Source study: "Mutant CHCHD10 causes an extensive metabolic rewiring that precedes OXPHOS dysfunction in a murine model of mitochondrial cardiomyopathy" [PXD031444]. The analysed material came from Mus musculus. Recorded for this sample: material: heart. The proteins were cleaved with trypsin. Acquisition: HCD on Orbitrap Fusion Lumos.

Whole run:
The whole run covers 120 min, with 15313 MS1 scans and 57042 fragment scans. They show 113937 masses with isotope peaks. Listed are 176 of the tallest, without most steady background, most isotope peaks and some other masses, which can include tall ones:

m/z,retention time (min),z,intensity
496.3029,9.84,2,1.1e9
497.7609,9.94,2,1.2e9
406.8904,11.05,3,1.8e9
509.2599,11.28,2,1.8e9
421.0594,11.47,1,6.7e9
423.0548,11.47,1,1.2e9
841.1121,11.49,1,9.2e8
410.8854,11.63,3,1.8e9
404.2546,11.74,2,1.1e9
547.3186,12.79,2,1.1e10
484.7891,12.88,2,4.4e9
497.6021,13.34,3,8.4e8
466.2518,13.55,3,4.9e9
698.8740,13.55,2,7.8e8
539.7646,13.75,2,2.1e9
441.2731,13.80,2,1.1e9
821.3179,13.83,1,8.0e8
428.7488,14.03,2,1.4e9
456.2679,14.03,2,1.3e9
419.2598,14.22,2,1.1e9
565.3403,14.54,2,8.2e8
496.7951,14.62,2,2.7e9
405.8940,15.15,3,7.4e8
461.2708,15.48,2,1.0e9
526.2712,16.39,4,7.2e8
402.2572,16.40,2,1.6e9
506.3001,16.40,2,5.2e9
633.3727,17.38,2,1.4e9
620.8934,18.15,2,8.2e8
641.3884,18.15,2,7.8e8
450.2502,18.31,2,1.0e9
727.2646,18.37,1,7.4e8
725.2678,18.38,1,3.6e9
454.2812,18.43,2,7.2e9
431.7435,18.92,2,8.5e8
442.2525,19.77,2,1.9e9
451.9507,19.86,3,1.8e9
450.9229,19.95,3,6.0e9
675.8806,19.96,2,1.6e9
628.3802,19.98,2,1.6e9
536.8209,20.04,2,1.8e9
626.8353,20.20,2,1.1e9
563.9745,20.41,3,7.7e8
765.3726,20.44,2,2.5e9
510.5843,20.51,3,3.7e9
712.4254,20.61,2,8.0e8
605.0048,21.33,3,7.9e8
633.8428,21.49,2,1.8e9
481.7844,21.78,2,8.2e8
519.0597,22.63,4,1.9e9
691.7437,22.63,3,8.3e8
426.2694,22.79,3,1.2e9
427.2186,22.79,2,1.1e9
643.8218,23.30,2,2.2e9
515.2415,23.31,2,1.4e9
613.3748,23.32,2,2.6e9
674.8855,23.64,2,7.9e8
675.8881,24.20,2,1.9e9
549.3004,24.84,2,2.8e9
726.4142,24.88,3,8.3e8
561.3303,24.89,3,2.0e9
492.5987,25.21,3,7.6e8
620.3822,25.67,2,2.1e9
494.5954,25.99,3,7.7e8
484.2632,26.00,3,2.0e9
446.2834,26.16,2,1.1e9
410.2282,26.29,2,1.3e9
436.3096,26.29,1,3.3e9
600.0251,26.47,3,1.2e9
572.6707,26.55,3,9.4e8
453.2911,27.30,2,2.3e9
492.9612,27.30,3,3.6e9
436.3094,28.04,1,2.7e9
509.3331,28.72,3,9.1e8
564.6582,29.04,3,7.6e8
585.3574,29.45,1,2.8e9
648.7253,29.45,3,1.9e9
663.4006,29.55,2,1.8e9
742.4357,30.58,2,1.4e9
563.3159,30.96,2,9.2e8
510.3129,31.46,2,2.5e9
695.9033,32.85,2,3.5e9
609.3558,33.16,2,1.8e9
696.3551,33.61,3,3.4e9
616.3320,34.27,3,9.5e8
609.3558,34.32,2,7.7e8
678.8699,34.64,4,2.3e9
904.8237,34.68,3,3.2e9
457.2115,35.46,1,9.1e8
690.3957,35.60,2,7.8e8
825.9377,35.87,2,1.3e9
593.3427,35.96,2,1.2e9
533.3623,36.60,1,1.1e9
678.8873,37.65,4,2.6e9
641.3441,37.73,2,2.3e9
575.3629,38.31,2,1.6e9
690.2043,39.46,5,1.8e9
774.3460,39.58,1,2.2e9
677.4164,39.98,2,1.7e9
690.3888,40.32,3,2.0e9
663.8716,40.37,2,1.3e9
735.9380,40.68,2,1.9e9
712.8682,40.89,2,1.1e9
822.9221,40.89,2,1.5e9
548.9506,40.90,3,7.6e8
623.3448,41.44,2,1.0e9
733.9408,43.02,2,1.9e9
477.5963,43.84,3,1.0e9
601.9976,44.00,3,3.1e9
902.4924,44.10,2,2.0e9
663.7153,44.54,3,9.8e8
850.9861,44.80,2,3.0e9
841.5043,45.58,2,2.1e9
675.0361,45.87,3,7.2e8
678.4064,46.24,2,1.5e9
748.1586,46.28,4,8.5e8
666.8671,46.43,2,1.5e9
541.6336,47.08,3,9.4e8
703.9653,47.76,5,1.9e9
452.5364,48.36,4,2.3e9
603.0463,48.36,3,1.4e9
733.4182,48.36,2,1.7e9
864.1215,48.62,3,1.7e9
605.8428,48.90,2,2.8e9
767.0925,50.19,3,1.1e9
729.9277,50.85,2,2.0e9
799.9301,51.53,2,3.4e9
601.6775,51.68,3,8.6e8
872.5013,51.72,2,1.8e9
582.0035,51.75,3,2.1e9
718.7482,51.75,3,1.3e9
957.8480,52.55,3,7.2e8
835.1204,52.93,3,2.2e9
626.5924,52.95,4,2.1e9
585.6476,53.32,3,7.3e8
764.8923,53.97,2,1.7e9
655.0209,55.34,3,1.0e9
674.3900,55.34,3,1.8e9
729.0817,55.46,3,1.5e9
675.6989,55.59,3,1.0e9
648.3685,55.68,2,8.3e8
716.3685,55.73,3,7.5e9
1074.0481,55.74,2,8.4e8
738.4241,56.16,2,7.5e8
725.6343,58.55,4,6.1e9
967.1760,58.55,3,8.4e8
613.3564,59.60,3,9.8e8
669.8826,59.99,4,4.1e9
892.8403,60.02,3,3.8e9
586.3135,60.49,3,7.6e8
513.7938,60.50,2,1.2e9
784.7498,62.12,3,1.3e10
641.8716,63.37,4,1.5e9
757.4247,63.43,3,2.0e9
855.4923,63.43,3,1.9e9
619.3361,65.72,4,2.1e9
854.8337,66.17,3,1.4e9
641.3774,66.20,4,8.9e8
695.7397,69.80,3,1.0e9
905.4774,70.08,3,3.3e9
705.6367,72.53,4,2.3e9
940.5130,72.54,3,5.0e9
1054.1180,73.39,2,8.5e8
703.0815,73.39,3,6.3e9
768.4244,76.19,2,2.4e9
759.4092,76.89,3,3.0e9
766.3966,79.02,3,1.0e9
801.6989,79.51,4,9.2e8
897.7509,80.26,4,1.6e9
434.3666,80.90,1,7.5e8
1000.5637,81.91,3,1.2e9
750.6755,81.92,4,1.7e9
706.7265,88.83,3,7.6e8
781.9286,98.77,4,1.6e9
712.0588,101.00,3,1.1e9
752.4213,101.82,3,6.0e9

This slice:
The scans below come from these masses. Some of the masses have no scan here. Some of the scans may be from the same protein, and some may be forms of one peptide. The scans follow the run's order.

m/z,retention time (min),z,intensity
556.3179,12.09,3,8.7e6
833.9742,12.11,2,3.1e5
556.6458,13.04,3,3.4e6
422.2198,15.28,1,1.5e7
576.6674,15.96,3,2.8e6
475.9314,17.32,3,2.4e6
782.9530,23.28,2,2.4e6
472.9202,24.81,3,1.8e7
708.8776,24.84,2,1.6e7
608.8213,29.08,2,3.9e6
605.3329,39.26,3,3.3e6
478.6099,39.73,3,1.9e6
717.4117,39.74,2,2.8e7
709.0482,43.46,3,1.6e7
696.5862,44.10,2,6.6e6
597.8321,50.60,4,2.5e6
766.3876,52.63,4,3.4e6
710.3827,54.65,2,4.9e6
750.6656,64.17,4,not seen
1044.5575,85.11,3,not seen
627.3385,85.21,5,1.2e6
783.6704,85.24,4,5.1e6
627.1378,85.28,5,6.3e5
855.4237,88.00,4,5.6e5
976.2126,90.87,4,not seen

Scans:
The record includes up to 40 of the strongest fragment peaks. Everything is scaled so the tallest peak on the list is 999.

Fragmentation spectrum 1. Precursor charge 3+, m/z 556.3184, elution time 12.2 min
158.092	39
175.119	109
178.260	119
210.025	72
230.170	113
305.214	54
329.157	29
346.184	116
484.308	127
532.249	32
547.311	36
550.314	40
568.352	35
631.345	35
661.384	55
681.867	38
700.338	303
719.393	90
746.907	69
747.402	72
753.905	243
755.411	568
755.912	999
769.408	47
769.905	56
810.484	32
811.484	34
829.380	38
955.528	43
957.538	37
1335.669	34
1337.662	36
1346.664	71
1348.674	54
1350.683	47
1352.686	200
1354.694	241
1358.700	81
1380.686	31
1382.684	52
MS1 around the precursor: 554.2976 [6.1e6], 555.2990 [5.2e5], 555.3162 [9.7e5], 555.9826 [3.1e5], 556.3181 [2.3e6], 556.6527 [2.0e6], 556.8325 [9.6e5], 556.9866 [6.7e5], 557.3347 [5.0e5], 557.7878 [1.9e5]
Candidate: [TMTpro]-TK[TMTpro]EPAGENGR [near certain, 99%]
Source protein: NADPH--cytochrome P450 reductase (Por, P37040)
Labelled peaks:
- 175.12: y1
- 346.18: y3
- 532.25: y5
- 700.34: y7
- 829.38: y8
- 631.35: y9++
- 484.31: b3++
- 568.35: b5++
- 661.38: b7++
- 158.09: y1-NH3
- 329.16: y3-NH3
- 550.31: precursor-H2O+++
- 305.21: intact tag

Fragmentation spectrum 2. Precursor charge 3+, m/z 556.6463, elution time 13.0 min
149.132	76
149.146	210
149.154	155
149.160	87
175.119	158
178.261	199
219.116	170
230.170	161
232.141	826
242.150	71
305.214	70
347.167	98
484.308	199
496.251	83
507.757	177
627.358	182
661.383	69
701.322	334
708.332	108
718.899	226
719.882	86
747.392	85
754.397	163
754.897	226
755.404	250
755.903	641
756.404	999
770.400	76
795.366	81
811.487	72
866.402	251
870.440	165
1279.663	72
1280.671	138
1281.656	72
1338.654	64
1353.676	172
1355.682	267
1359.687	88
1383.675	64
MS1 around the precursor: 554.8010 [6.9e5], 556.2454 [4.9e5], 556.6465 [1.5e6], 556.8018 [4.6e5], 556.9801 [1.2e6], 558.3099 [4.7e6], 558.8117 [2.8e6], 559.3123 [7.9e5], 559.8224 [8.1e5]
Compared with scan 1, the neutral mass is about 0.98 Da heavier. Recurring here: that scan's b3++, b7++ and y1. Moved by the same mass: that scan's y3 to 347.17, y7 to 701.32.
Candidate: [TMTpro]-TK[TMTpro]EPAGEN[Deamidated]GR [toss-up, 60%]; else something unlisted [toss-up, 40%]
Source protein: NADPH--cytochrome P450 reductase (Por, P37040), if the peptide is right
Labelled peaks:
- 175.12: y1
- 232.14: y2
- 347.17: y3
- 701.32: y7
- 484.31: b3++
- 661.38: b7++
- 718.90: b8++
- 305.21: intact tag

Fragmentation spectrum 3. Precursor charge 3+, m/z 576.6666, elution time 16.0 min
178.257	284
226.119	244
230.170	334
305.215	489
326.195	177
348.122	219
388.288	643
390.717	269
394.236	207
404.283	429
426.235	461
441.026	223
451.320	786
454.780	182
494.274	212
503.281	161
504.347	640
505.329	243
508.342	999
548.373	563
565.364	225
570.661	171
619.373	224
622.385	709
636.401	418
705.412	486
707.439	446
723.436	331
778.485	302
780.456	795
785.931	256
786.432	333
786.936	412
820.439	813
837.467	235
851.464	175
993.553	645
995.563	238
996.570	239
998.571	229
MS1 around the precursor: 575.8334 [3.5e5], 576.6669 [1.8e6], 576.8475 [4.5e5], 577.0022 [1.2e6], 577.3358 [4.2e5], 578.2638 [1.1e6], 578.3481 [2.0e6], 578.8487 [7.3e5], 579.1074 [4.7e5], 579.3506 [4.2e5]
Candidate: K[TMTpro]AM[Oxidation]EAVAAQGK[TMTpro] [very likely, 85%]; else [TMTpro]-KAM[Oxidation]EAVAAQGK[TMTpro] [long shot, 5%]
Too few site-determining ions to place the modification firmly.
Source protein: Phosphoglycerate mutase 2 (Pgam2, O70250) (or a close relative)
Labelled peaks for the leading candidate:
- 451.32: y1
- 508.34: y2
- 636.40: y3
- 707.44: y4
- 504.35: b2
- 326.20: b3++
- 390.72: b4++
- 851.46: b5
- 426.24: b5++
- 619.37: y3-NH3
- 348.12: AM[Oxidation]E internal
- 305.22: intact tag

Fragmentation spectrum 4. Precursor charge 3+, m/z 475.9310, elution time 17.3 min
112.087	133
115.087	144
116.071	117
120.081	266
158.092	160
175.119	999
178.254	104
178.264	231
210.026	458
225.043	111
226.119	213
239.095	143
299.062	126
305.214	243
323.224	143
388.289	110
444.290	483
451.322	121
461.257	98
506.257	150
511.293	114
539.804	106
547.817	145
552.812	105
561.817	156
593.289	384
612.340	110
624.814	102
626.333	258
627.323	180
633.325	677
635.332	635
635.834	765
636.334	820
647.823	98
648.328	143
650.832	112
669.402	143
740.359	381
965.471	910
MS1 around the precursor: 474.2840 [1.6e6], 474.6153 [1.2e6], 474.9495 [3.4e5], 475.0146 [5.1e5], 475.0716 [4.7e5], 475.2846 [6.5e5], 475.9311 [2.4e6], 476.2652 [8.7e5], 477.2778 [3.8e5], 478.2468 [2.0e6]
Candidate: [TMTpro]-RPQFSTTER [near certain, 99%]
Source protein: Serine/threonine-protein phosphatase 2B catalytic subunit gamma isoform (Ppp3cc, P48455)
Labelled peaks:
- 175.12: y1
- 506.26: y4
- 593.29: y5
- 740.36: y6
- 965.47: y8
- 511.29: b6++
- 561.82: b7++
- 626.33: b8++
- 158.09: y1-NH3
- 669.40: b3-NH3
- 552.81: b7-H2O++
- 112.09: immonium R-NH3
- 120.08: immonium F
- 305.21: intact tag

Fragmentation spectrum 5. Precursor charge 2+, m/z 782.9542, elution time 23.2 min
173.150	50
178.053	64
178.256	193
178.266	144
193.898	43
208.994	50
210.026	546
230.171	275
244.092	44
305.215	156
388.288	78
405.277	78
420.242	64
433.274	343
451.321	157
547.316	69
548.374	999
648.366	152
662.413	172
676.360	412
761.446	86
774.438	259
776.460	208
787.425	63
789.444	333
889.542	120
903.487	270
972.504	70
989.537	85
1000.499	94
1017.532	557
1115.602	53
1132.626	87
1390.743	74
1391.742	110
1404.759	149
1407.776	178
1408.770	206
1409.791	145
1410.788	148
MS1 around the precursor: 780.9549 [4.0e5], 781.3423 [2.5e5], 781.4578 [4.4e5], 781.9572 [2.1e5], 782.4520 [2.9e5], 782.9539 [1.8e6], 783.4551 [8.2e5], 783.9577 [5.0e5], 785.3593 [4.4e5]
Candidate: [TMTpro]-QNEINNPK[TMTpro] [near certain, 99%]
Source protein: Splicing factor 3A subunit 1 (Sf3a1, Q8K4Z5)
Labelled peaks:
- 451.32: y1
- 548.37: y2
- 662.41: y3
- 776.46: y4
- 889.54: y5
- 1132.63: y7
- 433.27: b1
- 547.32: b2
- 676.36: b3
- 789.44: b4
- 903.49: b5
- 1017.53: b6
- 1115.60: y7-NH3
- 1000.50: b6-NH3
- 405.28: a1
- 648.37: a3
- 761.45: a4
- 989.54: a6
- 774.44: precursor-NH3++
- 244.09: NE internal
- 305.22: intact tag

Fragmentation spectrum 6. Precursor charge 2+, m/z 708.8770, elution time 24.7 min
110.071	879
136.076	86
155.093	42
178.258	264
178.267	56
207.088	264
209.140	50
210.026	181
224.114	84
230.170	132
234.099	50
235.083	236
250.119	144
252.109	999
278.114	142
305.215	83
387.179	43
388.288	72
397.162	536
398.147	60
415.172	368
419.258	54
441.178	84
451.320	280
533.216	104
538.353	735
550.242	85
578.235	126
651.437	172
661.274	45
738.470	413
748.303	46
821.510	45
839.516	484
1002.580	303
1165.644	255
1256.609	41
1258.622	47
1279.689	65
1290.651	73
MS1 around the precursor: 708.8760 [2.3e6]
Candidate: HNYYTSISK[TMTpro] [near certain, 99%]
Source protein: Phosphoglycerate mutase 2 (Pgam2, O70250)
Labelled peaks:
- 451.32: y1
- 538.35: y2
- 651.44: y3
- 738.47: y4
- 839.52: y5
- 1002.58: y6
- 1165.64: y7
- 1279.69: y8
- 252.11: b2
- 415.17: b3
- 578.24: b4
- 821.51: y5-H2O
- 234.10: b2-H2O
- 235.08: b2-NH3
- 397.16: b3-H2O
- 398.15: b3-NH3
- 661.27: b5-H2O
- 748.30: b6-H2O
- 224.11: a2
- 387.18: a3
- 550.24: a4
- 250.12: NY-CO internal
- 278.11: NY internal
- 441.18: NYY internal
- 110.07: immonium H
- 136.08: immonium Y
- 305.22: intact tag

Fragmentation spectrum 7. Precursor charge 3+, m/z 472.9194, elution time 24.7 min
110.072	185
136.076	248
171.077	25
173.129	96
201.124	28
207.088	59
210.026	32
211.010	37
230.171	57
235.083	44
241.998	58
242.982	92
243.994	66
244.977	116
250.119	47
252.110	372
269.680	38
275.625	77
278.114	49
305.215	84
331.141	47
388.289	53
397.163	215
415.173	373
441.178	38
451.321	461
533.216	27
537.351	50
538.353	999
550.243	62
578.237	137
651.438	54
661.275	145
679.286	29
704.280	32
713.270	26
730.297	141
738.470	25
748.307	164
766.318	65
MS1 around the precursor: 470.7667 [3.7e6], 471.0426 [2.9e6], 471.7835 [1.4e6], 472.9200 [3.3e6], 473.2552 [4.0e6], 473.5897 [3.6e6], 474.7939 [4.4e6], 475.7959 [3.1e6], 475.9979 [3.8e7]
The same neutral mass as scan 6, at another charge and at about the same time. Recurring here: that scan's b2, b3, b4, y1, y2, y3 and y4.
Candidate: HNYYTSISK[TMTpro] [near certain, 99%]
Source protein: Phosphoglycerate mutase 2 (Pgam2, O70250)
Labelled peaks:
- 451.32: y1
- 538.35: y2
- 269.68: y2++
- 651.44: y3
- 738.47: y4
- 252.11: b2
- 415.17: b3
- 578.24: b4
- 679.29: b5
- 766.32: b6
- 235.08: b2-NH3
- 397.16: b3-H2O
- 661.28: b5-H2O
- 331.14: b5-H2O++
- 748.31: b6-H2O
- 550.24: a4
- 173.13: SI-CO internal
- 201.12: SI internal
- 250.12: NY-CO internal
- 278.11: NY internal
- 441.18: NYY internal
- 110.07: immonium H
- 136.08: immonium Y
- 305.22: intact tag

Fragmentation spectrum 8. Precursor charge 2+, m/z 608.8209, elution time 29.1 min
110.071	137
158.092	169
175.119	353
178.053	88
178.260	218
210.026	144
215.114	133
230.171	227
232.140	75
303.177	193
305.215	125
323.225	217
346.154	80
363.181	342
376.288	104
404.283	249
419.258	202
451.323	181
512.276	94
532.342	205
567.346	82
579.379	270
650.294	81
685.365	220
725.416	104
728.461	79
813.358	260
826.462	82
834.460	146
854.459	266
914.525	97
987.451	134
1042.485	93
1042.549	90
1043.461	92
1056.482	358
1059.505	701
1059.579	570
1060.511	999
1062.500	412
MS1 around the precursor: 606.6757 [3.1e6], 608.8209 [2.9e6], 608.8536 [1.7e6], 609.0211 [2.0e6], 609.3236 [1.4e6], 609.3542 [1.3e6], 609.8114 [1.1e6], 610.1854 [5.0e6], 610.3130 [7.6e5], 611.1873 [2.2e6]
Candidate: [TMTpro]-VYTGEMGR [near certain, 99%]
Source protein: NADPH--cytochrome P450 reductase (Por, P37040)
Labelled peaks:
- 175.12: y1
- 232.14: y2
- 363.18: y3
- 650.29: y6
- 813.36: y7
- 404.28: b1
- 567.35: b2
- 725.42: b4
- 854.46: b5
- 158.09: y1-NH3
- 215.11: y2-NH3
- 346.15: y3-NH3
- 376.29: a1
- 826.46: a5
- 305.22: intact tag
Looks chimeric with: [TMTpro]-NLPVGEAGR, 2+, precursor 608.85. Ions: y3 303.18, b2 532.34, y7 685.37, b4 728.46, b6 914.53

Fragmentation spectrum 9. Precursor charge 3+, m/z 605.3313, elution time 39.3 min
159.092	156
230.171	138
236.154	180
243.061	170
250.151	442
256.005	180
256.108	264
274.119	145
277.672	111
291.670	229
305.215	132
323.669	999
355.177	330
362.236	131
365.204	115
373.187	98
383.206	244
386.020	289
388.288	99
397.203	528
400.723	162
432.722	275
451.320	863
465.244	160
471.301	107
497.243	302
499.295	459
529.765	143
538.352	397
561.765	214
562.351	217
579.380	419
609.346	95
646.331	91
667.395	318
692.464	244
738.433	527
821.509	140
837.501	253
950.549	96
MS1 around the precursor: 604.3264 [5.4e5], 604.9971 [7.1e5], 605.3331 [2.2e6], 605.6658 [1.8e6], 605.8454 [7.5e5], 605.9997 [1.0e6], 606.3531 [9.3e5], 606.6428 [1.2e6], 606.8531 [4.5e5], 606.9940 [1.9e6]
Candidate: [TMTpro]-GHM[Oxidation]FAEELQK[TMTpro] [near certain, 99%]
Source protein: Corrinoid adenosyltransferase MMAB (Mmab, Q9D273)
Labelled peaks:
- 451.32: y1
- 579.38: y2
- 692.46: y3
- 821.51: y4
- 950.55: y5
- 362.24: b1
- 499.30: b2
- 250.15: b2++
- 646.33: b3
- 323.67: b3++
- 397.20: b4++
- 432.72: b5++
- 497.24: b6++
- 561.77: b7++
- 562.35: y2-NH3
- 471.30: a2
- 305.22: intact tag

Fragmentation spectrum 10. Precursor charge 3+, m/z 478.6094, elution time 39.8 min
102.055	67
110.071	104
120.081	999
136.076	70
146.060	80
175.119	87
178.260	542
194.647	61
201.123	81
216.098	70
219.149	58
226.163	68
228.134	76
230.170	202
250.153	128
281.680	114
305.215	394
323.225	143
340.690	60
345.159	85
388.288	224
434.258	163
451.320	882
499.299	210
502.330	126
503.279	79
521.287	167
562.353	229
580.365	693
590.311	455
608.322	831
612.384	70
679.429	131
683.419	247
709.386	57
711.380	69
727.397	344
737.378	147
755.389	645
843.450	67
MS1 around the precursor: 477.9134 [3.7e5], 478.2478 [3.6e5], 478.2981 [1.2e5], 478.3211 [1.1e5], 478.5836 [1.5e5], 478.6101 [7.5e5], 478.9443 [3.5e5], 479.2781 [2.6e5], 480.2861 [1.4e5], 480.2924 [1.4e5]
Candidate: [TMTpro]-ESSFVEK[TMTpro] [near certain, 98%]
Source protein: NADPH--cytochrome P450 reductase (Por, P37040)
Labelled peaks:
- 451.32: y1
- 226.16: y1++
- 580.37: y2
- 679.43: y3
- 434.26: b1
- 521.29: b2
- 608.32: b3
- 755.39: b4
- 562.35: y2-H2O
- 281.68: y2-H2O++
- 503.28: b2-H2O
- 590.31: b3-H2O
- 737.38: b4-H2O
- 727.40: a4
- 102.06: immonium E
- 120.08: immonium F
- 305.22: intact tag

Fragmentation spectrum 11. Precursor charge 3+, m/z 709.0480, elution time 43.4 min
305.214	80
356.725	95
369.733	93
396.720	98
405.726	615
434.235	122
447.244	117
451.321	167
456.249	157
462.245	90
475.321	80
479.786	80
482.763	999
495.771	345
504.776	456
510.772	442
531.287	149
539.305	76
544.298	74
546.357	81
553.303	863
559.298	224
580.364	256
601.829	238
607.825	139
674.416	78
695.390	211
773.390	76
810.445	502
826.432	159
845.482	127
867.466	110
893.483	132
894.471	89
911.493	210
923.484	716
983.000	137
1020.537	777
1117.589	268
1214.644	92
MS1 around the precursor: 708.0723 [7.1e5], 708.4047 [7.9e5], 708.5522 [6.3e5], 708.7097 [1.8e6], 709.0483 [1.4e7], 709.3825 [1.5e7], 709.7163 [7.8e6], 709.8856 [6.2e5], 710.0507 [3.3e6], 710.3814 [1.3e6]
Candidate: [TMTpro]-RSFDTPPPPMDEK[TMTpro] [near certain, 99%]
Source protein: Phosphoglycerate mutase 2 (Pgam2, O70250)
Labelled peaks:
- 451.32: y1
- 580.36: y2
- 695.39: y3
- 826.43: y4
- 923.48: y5
- 462.25: y5++
- 1020.54: y6
- 510.77: y6++
- 1117.59: y7
- 559.30: y7++
- 1214.64: y8
- 607.83: y8++
- 810.45: b4
- 405.73: b4++
- 911.49: b5
- 456.25: b5++
- 504.78: b6++
- 553.30: b7++
- 601.83: b8++
- 773.39: b11++
- 396.72: b4-H2O++
- 893.48: b5-H2O
- 894.47: b5-NH3
- 447.24: b5-H2O++
- 495.77: b6-H2O++
- 544.30: b7-H2O++
- 305.21: intact tag

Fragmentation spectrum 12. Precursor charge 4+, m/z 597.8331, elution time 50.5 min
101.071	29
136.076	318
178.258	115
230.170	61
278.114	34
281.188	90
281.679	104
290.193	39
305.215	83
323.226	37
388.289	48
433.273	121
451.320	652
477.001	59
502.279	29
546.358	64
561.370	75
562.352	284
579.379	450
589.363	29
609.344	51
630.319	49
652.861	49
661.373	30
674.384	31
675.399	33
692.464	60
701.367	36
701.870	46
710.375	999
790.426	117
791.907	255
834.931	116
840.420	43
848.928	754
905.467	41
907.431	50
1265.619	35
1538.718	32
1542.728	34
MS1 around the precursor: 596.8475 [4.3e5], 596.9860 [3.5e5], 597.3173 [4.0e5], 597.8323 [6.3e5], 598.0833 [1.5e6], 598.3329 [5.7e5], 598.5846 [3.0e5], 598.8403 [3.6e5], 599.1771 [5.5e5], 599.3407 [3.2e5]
Candidate: [TMTpro]-QLEDGRTLSDYNIQK[TMTpro] [near certain, 99%]
Source protein: KxDL motif-containing protein 1 (Kxd1, E9Q4P0) (or a close relative)
Labelled peaks:
- 451.32: y1
- 579.38: y2
- 290.19: y2++
- 692.46: y3
- 433.27: b1
- 546.36: b2
- 675.40: b3
- 790.43: b4
- 502.28: b6++
- 609.34: b8++
- 652.86: b9++
- 710.38: b10++
- 791.91: b11++
- 848.93: b12++
- 905.47: b13++
- 561.37: y2-H2O
- 562.35: y2-NH3
- 281.68: y2-NH3++
- 701.37: b10-H2O++
- 840.42: b12-NH3++
- 278.11: YN internal
- 101.07: immonium Q
- 136.08: immonium Y
- 305.22: intact tag
- 701.87: b10-H2O++ isotope

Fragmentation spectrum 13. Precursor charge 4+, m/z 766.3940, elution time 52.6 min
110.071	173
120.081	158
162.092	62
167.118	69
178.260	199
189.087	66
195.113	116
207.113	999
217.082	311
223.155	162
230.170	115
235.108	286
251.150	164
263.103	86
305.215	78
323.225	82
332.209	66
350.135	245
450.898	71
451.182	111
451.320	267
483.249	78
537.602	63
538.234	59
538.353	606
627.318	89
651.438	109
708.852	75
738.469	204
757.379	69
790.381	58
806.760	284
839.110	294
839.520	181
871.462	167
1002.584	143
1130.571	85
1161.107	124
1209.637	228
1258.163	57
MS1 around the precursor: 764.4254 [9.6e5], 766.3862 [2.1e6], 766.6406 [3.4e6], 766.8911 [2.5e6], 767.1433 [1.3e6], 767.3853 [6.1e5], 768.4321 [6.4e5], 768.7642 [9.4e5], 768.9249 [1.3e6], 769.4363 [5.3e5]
Relative to scan 6, this peptide measures about 1645.81 Da heavier. Shared peaks include that scan's y1, y2, y3, y4, y5 and y6.
Candidate: SFDTPPPPMDEK[TMTpro]HNYYTSISK[TMTpro] [near certain, 99%]
Source protein: Phosphoglycerate mutase 2 (Pgam2, O70250)
Labelled peaks:
- 451.32: y1
- 538.35: y2
- 651.44: y3
- 738.47: y4
- 839.52: y5
- 1002.58: y6
- 1161.11: y14++
- 1209.64: y15++
- 806.76: y15+++
- 1258.16: y16++
- 839.11: y16+++
- 871.46: y17+++
- 235.11: b2
- 350.14: b3
- 451.18: b4
- 207.11: a2
- 167.12: PP-CO internal
- 189.09: TS internal
- 195.11: PP internal
- 217.08: DT internal
- 263.10: FD internal
- 538.23: PPPMD internal
- 110.07: immonium H
- 120.08: immonium F
- 305.22: intact tag

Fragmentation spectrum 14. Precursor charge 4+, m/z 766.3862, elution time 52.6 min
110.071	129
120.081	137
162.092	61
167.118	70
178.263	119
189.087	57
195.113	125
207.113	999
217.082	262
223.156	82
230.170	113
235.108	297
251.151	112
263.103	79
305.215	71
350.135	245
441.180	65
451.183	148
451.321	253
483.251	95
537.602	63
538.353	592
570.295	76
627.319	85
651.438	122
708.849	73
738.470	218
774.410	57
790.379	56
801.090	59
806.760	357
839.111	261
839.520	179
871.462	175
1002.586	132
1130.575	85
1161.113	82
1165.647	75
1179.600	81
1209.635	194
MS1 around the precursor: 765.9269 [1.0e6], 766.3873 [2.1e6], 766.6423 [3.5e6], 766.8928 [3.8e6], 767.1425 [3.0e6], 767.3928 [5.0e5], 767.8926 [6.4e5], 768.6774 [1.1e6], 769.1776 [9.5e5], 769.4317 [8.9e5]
The same precursor as scan 13 and at about the same time. Shared peaks include that scan's y4, y5, y6, y14++, y15++, y15+++, y16+++ and y17+++.
Candidate: SFDTPPPPMDEK[TMTpro]HNYYTSISK[TMTpro] [very likely, 90%]
Source protein: Phosphoglycerate mutase 2 (Pgam2, O70250)
Labelled peaks:
- 451.32: y1
- 538.35: y2
- 651.44: y3
- 738.47: y4
- 839.52: y5
- 1002.59: y6
- 1165.65: y7
- 1161.11: y14++
- 774.41: y14+++
- 1209.64: y15++
- 806.76: y15+++
- 839.11: y16+++
- 871.46: y17+++
- 235.11: b2
- 350.14: b3
- 451.18: b4
- 207.11: a2
- 167.12: PP-CO internal
- 189.09: TS internal
- 195.11: PP internal
- 217.08: DT internal
- 263.10: FD internal
- 441.18: NYY internal
- 110.07: immonium H
- 120.08: immonium F
- 305.22: intact tag

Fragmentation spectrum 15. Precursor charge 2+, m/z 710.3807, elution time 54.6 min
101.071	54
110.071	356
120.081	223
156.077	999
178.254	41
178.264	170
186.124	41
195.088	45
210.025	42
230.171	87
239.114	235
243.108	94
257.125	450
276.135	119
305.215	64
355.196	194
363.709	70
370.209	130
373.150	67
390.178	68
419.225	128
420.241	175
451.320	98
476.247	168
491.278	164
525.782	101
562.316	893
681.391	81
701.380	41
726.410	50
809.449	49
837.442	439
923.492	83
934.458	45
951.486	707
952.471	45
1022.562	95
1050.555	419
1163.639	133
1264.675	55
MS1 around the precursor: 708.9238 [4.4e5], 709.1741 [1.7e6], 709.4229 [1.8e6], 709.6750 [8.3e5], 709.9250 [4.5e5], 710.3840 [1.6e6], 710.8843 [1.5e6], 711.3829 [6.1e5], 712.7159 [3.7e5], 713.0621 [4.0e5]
Candidate: [TMTpro]-DAAFQNVLTH [near certain, 99%]
Source protein: Outer mitochondrial transmembrane helix translocase (Atad1, Q9D5T0)
Labelled peaks:
- 156.08: y1
- 257.13: y2
- 370.21: y3
- 420.24: b1
- 491.28: b2
- 562.32: b3
- 837.44: b5
- 951.49: b6
- 1050.56: b7
- 1163.64: b8
- 1264.68: b9
- 239.11: y2-H2O
- 934.46: b6-NH3
- 809.45: a5
- 923.49: a6
- 1022.56: a7
- 701.38: precursor-H2O++
- 243.11: QN internal
- 276.14: FQ internal
- 390.18: FQN internal
- 101.07: immonium Q
- 110.07: immonium H
- 120.08: immonium F
- 305.22: intact tag

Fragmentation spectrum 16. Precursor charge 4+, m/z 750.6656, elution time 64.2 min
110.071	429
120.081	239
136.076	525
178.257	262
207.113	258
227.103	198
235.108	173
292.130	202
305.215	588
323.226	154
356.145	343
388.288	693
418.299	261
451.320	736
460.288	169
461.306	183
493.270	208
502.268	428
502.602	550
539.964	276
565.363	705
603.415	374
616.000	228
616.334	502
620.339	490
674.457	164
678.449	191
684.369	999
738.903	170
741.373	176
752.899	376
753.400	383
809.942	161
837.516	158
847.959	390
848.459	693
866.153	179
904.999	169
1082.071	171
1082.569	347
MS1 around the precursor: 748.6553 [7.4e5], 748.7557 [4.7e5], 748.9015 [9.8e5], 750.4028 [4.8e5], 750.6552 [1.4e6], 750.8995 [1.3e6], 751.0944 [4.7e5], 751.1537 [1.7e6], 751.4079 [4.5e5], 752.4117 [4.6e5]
Candidate: YAGLK[TMTpro]PEELPTC[Carbamidomethyl]ESLK[TMTpro]DTIAR [very likely, 90%]
Source protein: Phosphoglycerate mutase 2 (Pgam2, O70250)
Labelled peaks:
- 460.29: y4
- 847.96: y12++
- 1082.07: y16++
- 235.11: b2
- 292.13: b3
- 837.52: b5
- 207.11: a2
- 136.08: immonium Y
- 305.22: intact tag
- 848.46: y12++ isotope
- 1082.57: y16++ isotope

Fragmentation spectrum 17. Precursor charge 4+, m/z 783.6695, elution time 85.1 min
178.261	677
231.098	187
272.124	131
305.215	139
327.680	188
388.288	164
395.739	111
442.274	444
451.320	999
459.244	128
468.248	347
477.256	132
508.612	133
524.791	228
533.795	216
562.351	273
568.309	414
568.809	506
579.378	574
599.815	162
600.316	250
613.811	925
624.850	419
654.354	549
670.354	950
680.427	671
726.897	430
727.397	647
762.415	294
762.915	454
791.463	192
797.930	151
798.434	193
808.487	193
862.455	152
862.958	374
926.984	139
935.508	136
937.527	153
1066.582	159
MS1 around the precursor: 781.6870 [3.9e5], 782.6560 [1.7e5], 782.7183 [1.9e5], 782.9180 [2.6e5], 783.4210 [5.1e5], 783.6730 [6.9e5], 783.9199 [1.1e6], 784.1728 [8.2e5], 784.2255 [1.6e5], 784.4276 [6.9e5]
Candidate: [TMTpro]-HPDPTTLC[Carbamidomethyl]LIAAEAGLTEEQTQK[TMTpro] [near certain, 99%]
Source protein: Homeodomain-only protein (Hopx, Q8R1H0)
Labelled peaks:
- 451.32: y1
- 579.38: y2
- 680.43: y3
- 808.49: y4
- 937.53: y5
- 442.27: b1
- 654.35: b3
- 327.68: b3++
- 477.26: b6++
- 1066.58: b7
- 533.80: b7++
- 613.81: b8++
- 670.35: b9++
- 726.90: b10++
- 762.42: b11++
- 797.93: b12++
- 862.46: b13++
- 562.35: y2-NH3
- 791.46: y4-NH3
- 395.74: y4-H2O++
- 468.25: b6-H2O++
- 524.79: b7-H2O++
- 231.10: TE internal
- 272.12: AAE internal
- 305.22: intact tag
- 727.40: b10++ isotope
- 762.92: b11++ isotope
- 798.43: b12++ isotope

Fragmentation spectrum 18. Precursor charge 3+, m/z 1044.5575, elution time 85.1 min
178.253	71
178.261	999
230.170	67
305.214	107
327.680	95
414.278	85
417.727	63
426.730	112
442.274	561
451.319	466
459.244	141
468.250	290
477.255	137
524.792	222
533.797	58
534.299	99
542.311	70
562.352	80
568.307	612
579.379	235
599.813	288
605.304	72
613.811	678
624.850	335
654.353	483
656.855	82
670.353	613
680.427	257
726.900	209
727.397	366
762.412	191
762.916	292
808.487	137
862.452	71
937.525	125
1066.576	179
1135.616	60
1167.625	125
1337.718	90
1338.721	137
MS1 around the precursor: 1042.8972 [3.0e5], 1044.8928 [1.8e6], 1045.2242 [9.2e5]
Same neutral mass as scan 17, at another charge and at about the same time. Recurring here: scan 17's b10++, b11++, b13++, y1, y2, y3, y4 and y5.
Candidate: [TMTpro]-HPDPTTLC[Carbamidomethyl]LIAAEAGLTEEQTQK[TMTpro] [near certain, 99%]
Source protein: Homeodomain-only protein (Hopx, Q8R1H0)
Labelled peaks:
- 451.32: y1
- 579.38: y2
- 680.43: y3
- 808.49: y4
- 937.53: y5
- 1167.63: y7
- 1337.72: y9
- 442.27: b1
- 654.35: b3
- 327.68: b3++
- 426.73: b5++
- 477.26: b6++
- 1066.58: b7
- 533.80: b7++
- 613.81: b8++
- 670.35: b9++
- 726.90: b10++
- 762.41: b11++
- 862.45: b13++
- 562.35: y2-NH3
- 417.73: b5-H2O++
- 468.25: b6-H2O++
- 524.79: b7-H2O++
- 414.28: a1
- 305.21: intact tag
- 727.40: b10++ isotope
- 762.92: b11++ isotope
- 1338.72: y9 isotope

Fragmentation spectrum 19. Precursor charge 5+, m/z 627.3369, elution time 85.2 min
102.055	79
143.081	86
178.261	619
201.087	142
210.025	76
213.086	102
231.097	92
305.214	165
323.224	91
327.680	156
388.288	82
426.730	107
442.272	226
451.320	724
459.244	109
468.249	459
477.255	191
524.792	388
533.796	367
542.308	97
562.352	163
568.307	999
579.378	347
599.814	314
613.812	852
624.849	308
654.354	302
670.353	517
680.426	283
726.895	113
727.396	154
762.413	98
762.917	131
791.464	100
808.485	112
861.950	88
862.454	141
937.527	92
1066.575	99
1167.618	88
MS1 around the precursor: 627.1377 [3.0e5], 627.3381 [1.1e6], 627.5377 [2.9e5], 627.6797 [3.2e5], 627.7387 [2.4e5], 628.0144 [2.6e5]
Candidate: [TMTpro]-HPDPTTLC[Carbamidomethyl]LIAAEAGLTEEQTQK[TMTpro] via the M+1 peak [near certain, 99%]
Source protein: Homeodomain-only protein (Hopx, Q8R1H0)
Labelled peaks:
- 451.32: y1
- 579.38: y2
- 680.43: y3
- 808.49: y4
- 937.53: y5
- 1167.62: y7
- 442.27: b1
- 654.35: b3
- 327.68: b3++
- 426.73: b5++
- 477.26: b6++
- 533.80: b7++
- 613.81: b8++
- 670.35: b9++
- 726.90: b10++
- 762.41: b11++
- 862.45: b13++
- 562.35: y2-NH3
- 791.46: y4-NH3
- 468.25: b6-H2O++
- 524.79: b7-H2O++
- 143.08: AA internal
- 201.09: AE internal
- 213.09: PD internal
- 231.10: TE internal
- 102.06: immonium E
- 305.21: intact tag
- 727.40: b10++ isotope
- 762.92: b11++ isotope

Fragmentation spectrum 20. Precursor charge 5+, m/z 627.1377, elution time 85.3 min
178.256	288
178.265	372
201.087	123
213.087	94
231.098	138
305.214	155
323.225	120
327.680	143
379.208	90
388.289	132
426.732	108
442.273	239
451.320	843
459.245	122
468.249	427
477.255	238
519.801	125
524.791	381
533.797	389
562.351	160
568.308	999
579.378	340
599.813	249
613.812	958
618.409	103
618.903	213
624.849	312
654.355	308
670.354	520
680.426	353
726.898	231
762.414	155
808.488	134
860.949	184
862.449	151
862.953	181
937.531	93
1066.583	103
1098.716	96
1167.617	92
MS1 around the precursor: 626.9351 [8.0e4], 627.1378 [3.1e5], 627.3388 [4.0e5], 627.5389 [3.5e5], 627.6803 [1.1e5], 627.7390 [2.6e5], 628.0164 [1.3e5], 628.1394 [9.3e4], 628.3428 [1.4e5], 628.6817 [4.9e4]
Same neutral mass as scan 18, at another charge and at about the same time. The peaks in common include that scan's b11++, b13++, y1, y2, y3, y4, y5 and y7.
Candidate: [TMTpro]-HPDPTTLC[Carbamidomethyl]LIAAEAGLTEEQTQK[TMTpro] [near certain, 99%]
Source protein: Homeodomain-only protein (Hopx, Q8R1H0)
Labelled peaks:
- 451.32: y1
- 579.38: y2
- 680.43: y3
- 808.49: y4
- 937.53: y5
- 1167.62: y7
- 442.27: b1
- 654.36: b3
- 327.68: b3++
- 426.73: b5++
- 477.26: b6++
- 1066.58: b7
- 533.80: b7++
- 613.81: b8++
- 670.35: b9++
- 726.90: b10++
- 762.41: b11++
- 862.45: b13++
- 562.35: y2-NH3
- 468.25: b6-H2O++
- 524.79: b7-H2O++
- 201.09: AE internal
- 213.09: PD internal
- 231.10: TE internal
- 305.21: intact tag
- 862.95: b13++ isotope

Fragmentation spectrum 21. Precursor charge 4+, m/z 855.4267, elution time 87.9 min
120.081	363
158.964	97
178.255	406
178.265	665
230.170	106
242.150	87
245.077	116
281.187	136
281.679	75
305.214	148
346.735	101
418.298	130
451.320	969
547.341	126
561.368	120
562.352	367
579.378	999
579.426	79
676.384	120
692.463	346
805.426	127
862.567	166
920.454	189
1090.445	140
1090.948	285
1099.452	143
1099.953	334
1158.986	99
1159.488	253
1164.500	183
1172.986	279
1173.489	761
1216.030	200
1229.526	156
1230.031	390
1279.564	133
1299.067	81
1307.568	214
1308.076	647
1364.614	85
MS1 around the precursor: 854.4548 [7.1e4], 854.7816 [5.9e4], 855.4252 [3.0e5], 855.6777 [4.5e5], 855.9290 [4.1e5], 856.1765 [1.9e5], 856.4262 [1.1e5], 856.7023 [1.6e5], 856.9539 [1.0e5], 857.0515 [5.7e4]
Candidate: [TMTpro]-LEEEDEDEEDGERGC[Carbamidomethyl]TFLVGLIQK[TMTpro] [near certain, 99%]
Source protein: Calpain-2 catalytic subunit (Capn2, O08529)
Labelled peaks:
- 451.32: y1
- 579.38: y2
- 692.46: y3
- 346.74: y3++
- 862.57: y5
- 418.30: b1
- 547.34: b2
- 676.38: b3
- 805.43: b4
- 920.45: b5
- 1099.45: b16++
- 1172.99: b17++
- 1229.53: b18++
- 1307.57: b20++
- 561.37: y2-H2O
- 562.35: y2-NH3
- 281.68: y2-NH3++
- 1090.45: b16-H2O++
- 1090.95: b16-NH3++
- 1299.07: b20-NH3++
- 242.15: IQ internal
- 245.08: ED internal
- 120.08: immonium F
- 305.21: intact tag
- 1099.95: b16++ isotope
- 1173.49: b17++ isotope
- 1230.03: b18++ isotope
- 1308.08: b20++ isotope

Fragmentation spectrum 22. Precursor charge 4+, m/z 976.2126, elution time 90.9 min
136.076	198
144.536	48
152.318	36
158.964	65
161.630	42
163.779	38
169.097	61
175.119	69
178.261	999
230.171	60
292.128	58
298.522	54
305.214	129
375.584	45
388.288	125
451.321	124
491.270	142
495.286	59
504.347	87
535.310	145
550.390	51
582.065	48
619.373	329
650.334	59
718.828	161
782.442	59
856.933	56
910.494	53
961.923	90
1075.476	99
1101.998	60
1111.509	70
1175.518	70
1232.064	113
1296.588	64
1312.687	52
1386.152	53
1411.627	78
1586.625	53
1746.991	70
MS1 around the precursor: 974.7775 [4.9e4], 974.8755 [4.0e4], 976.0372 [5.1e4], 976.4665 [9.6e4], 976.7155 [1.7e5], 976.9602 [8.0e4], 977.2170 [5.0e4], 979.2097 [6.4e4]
Candidate: K[TMTpro]ADYQAVDDEIEANIEEIDANEEDIDDGFRR [very likely, 95%]
Source protein: Calpain-2 catalytic subunit (Capn2, O08529)
Labelled peaks:
- 175.12: y1
- 535.31: y4
- 650.33: y5
- 718.83: y12++
- 961.92: y16++
- 1075.48: y18++
- 1175.52: y20++
- 1232.06: y21++
- 1296.59: y22++
- 1411.63: y24++
- 504.35: b2
- 619.37: b3
- 782.44: b4
- 910.49: b5
- 491.27: b6++
- 1102.00: y19-H2O++
- 292.13: YQ internal
- 136.08: immonium Y
- 305.21: intact tag

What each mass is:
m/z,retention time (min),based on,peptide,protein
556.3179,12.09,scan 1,[TMTpro]-TK[TMTpro]EPAGENGR,Por
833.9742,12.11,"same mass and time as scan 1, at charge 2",[TMTpro]-TK[TMTpro]EPAGENGR,Por
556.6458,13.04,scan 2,[TMTpro]-TK[TMTpro]EPAGEN[Deamidated]GR (uncertain),"Por, if the peptide is right"
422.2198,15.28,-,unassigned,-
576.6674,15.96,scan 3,K[TMTpro]AM[Oxidation]EAVAAQGK[TMTpro] (site uncertain),Pgam2 (or a close relative)
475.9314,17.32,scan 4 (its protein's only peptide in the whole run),[TMTpro]-RPQFSTTER,Ppp3cc (rests on one peptide)
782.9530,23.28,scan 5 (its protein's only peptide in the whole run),[TMTpro]-QNEINNPK[TMTpro],Sf3a1 (rests on one peptide)
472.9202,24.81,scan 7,HNYYTSISK[TMTpro],Pgam2
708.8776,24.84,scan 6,HNYYTSISK[TMTpro],Pgam2
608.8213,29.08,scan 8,[TMTpro]-VYTGEMGR,Por
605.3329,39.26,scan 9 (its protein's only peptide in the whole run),[TMTpro]-GHM[Oxidation]FAEELQK[TMTpro],Mmab (rests on one peptide)
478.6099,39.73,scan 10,[TMTpro]-ESSFVEK[TMTpro],Por
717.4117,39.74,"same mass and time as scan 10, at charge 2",[TMTpro]-ESSFVEK[TMTpro],Por
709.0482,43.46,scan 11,[TMTpro]-RSFDTPPPPMDEK[TMTpro],Pgam2
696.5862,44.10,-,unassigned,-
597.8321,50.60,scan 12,[TMTpro]-QLEDGRTLSDYNIQK[TMTpro],Kxd1 (or a close relative)
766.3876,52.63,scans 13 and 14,SFDTPPPPMDEK[TMTpro]HNYYTSISK[TMTpro],Pgam2
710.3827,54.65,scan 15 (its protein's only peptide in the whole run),[TMTpro]-DAAFQNVLTH,Atad1 (rests on one peptide)
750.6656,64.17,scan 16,YAGLK[TMTpro]PEELPTC[Carbamidomethyl]ESLK[TMTpro]DTIAR,Pgam2
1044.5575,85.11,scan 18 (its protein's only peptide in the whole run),[TMTpro]-HPDPTTLC[Carbamidomethyl]LIAAEAGLTEEQTQK[TMTpro],Hopx (rests on one peptide)
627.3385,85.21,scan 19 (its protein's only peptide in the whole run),[TMTpro]-HPDPTTLC[Carbamidomethyl]LIAAEAGLTEEQTQK[TMTpro] via the M+1 peak,Hopx (rests on one peptide)
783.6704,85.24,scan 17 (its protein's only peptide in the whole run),[TMTpro]-HPDPTTLC[Carbamidomethyl]LIAAEAGLTEEQTQK[TMTpro],Hopx (rests on one peptide)
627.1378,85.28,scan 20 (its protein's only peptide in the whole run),[TMTpro]-HPDPTTLC[Carbamidomethyl]LIAAEAGLTEEQTQK[TMTpro],Hopx (rests on one peptide)
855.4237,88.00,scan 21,[TMTpro]-LEEEDEDEEDGERGC[Carbamidomethyl]TFLVGLIQK[TMTpro],Capn2
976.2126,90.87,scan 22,K[TMTpro]ADYQAVDDEIEANIEEIDANEEDIDDGFRR,Capn2

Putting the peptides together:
- Scans 1, 8 and 10: 3 peptides of NADPH--cytochrome P450 reductase (Por, P37040). These scans cover residues 66-72, 258-265 and 496-505 of its 678 residues. Scan 2 may belong here too.
- Scans 3, 6, 7, 11, 13, 14 and 16: 5 peptides of Phosphoglycerate mutase 2 (Pgam2, O70250). These scans cover residues 117-138, 142-162 and 241-251 of its 253 residues. 1 of the peptides could also come from a close relative.
- Scans 21 and 22: 2 peptides of Calpain-2 catalytic subunit (Capn2, O08529). These scans cover residues 391-414 and 506-536 of its 700 residues.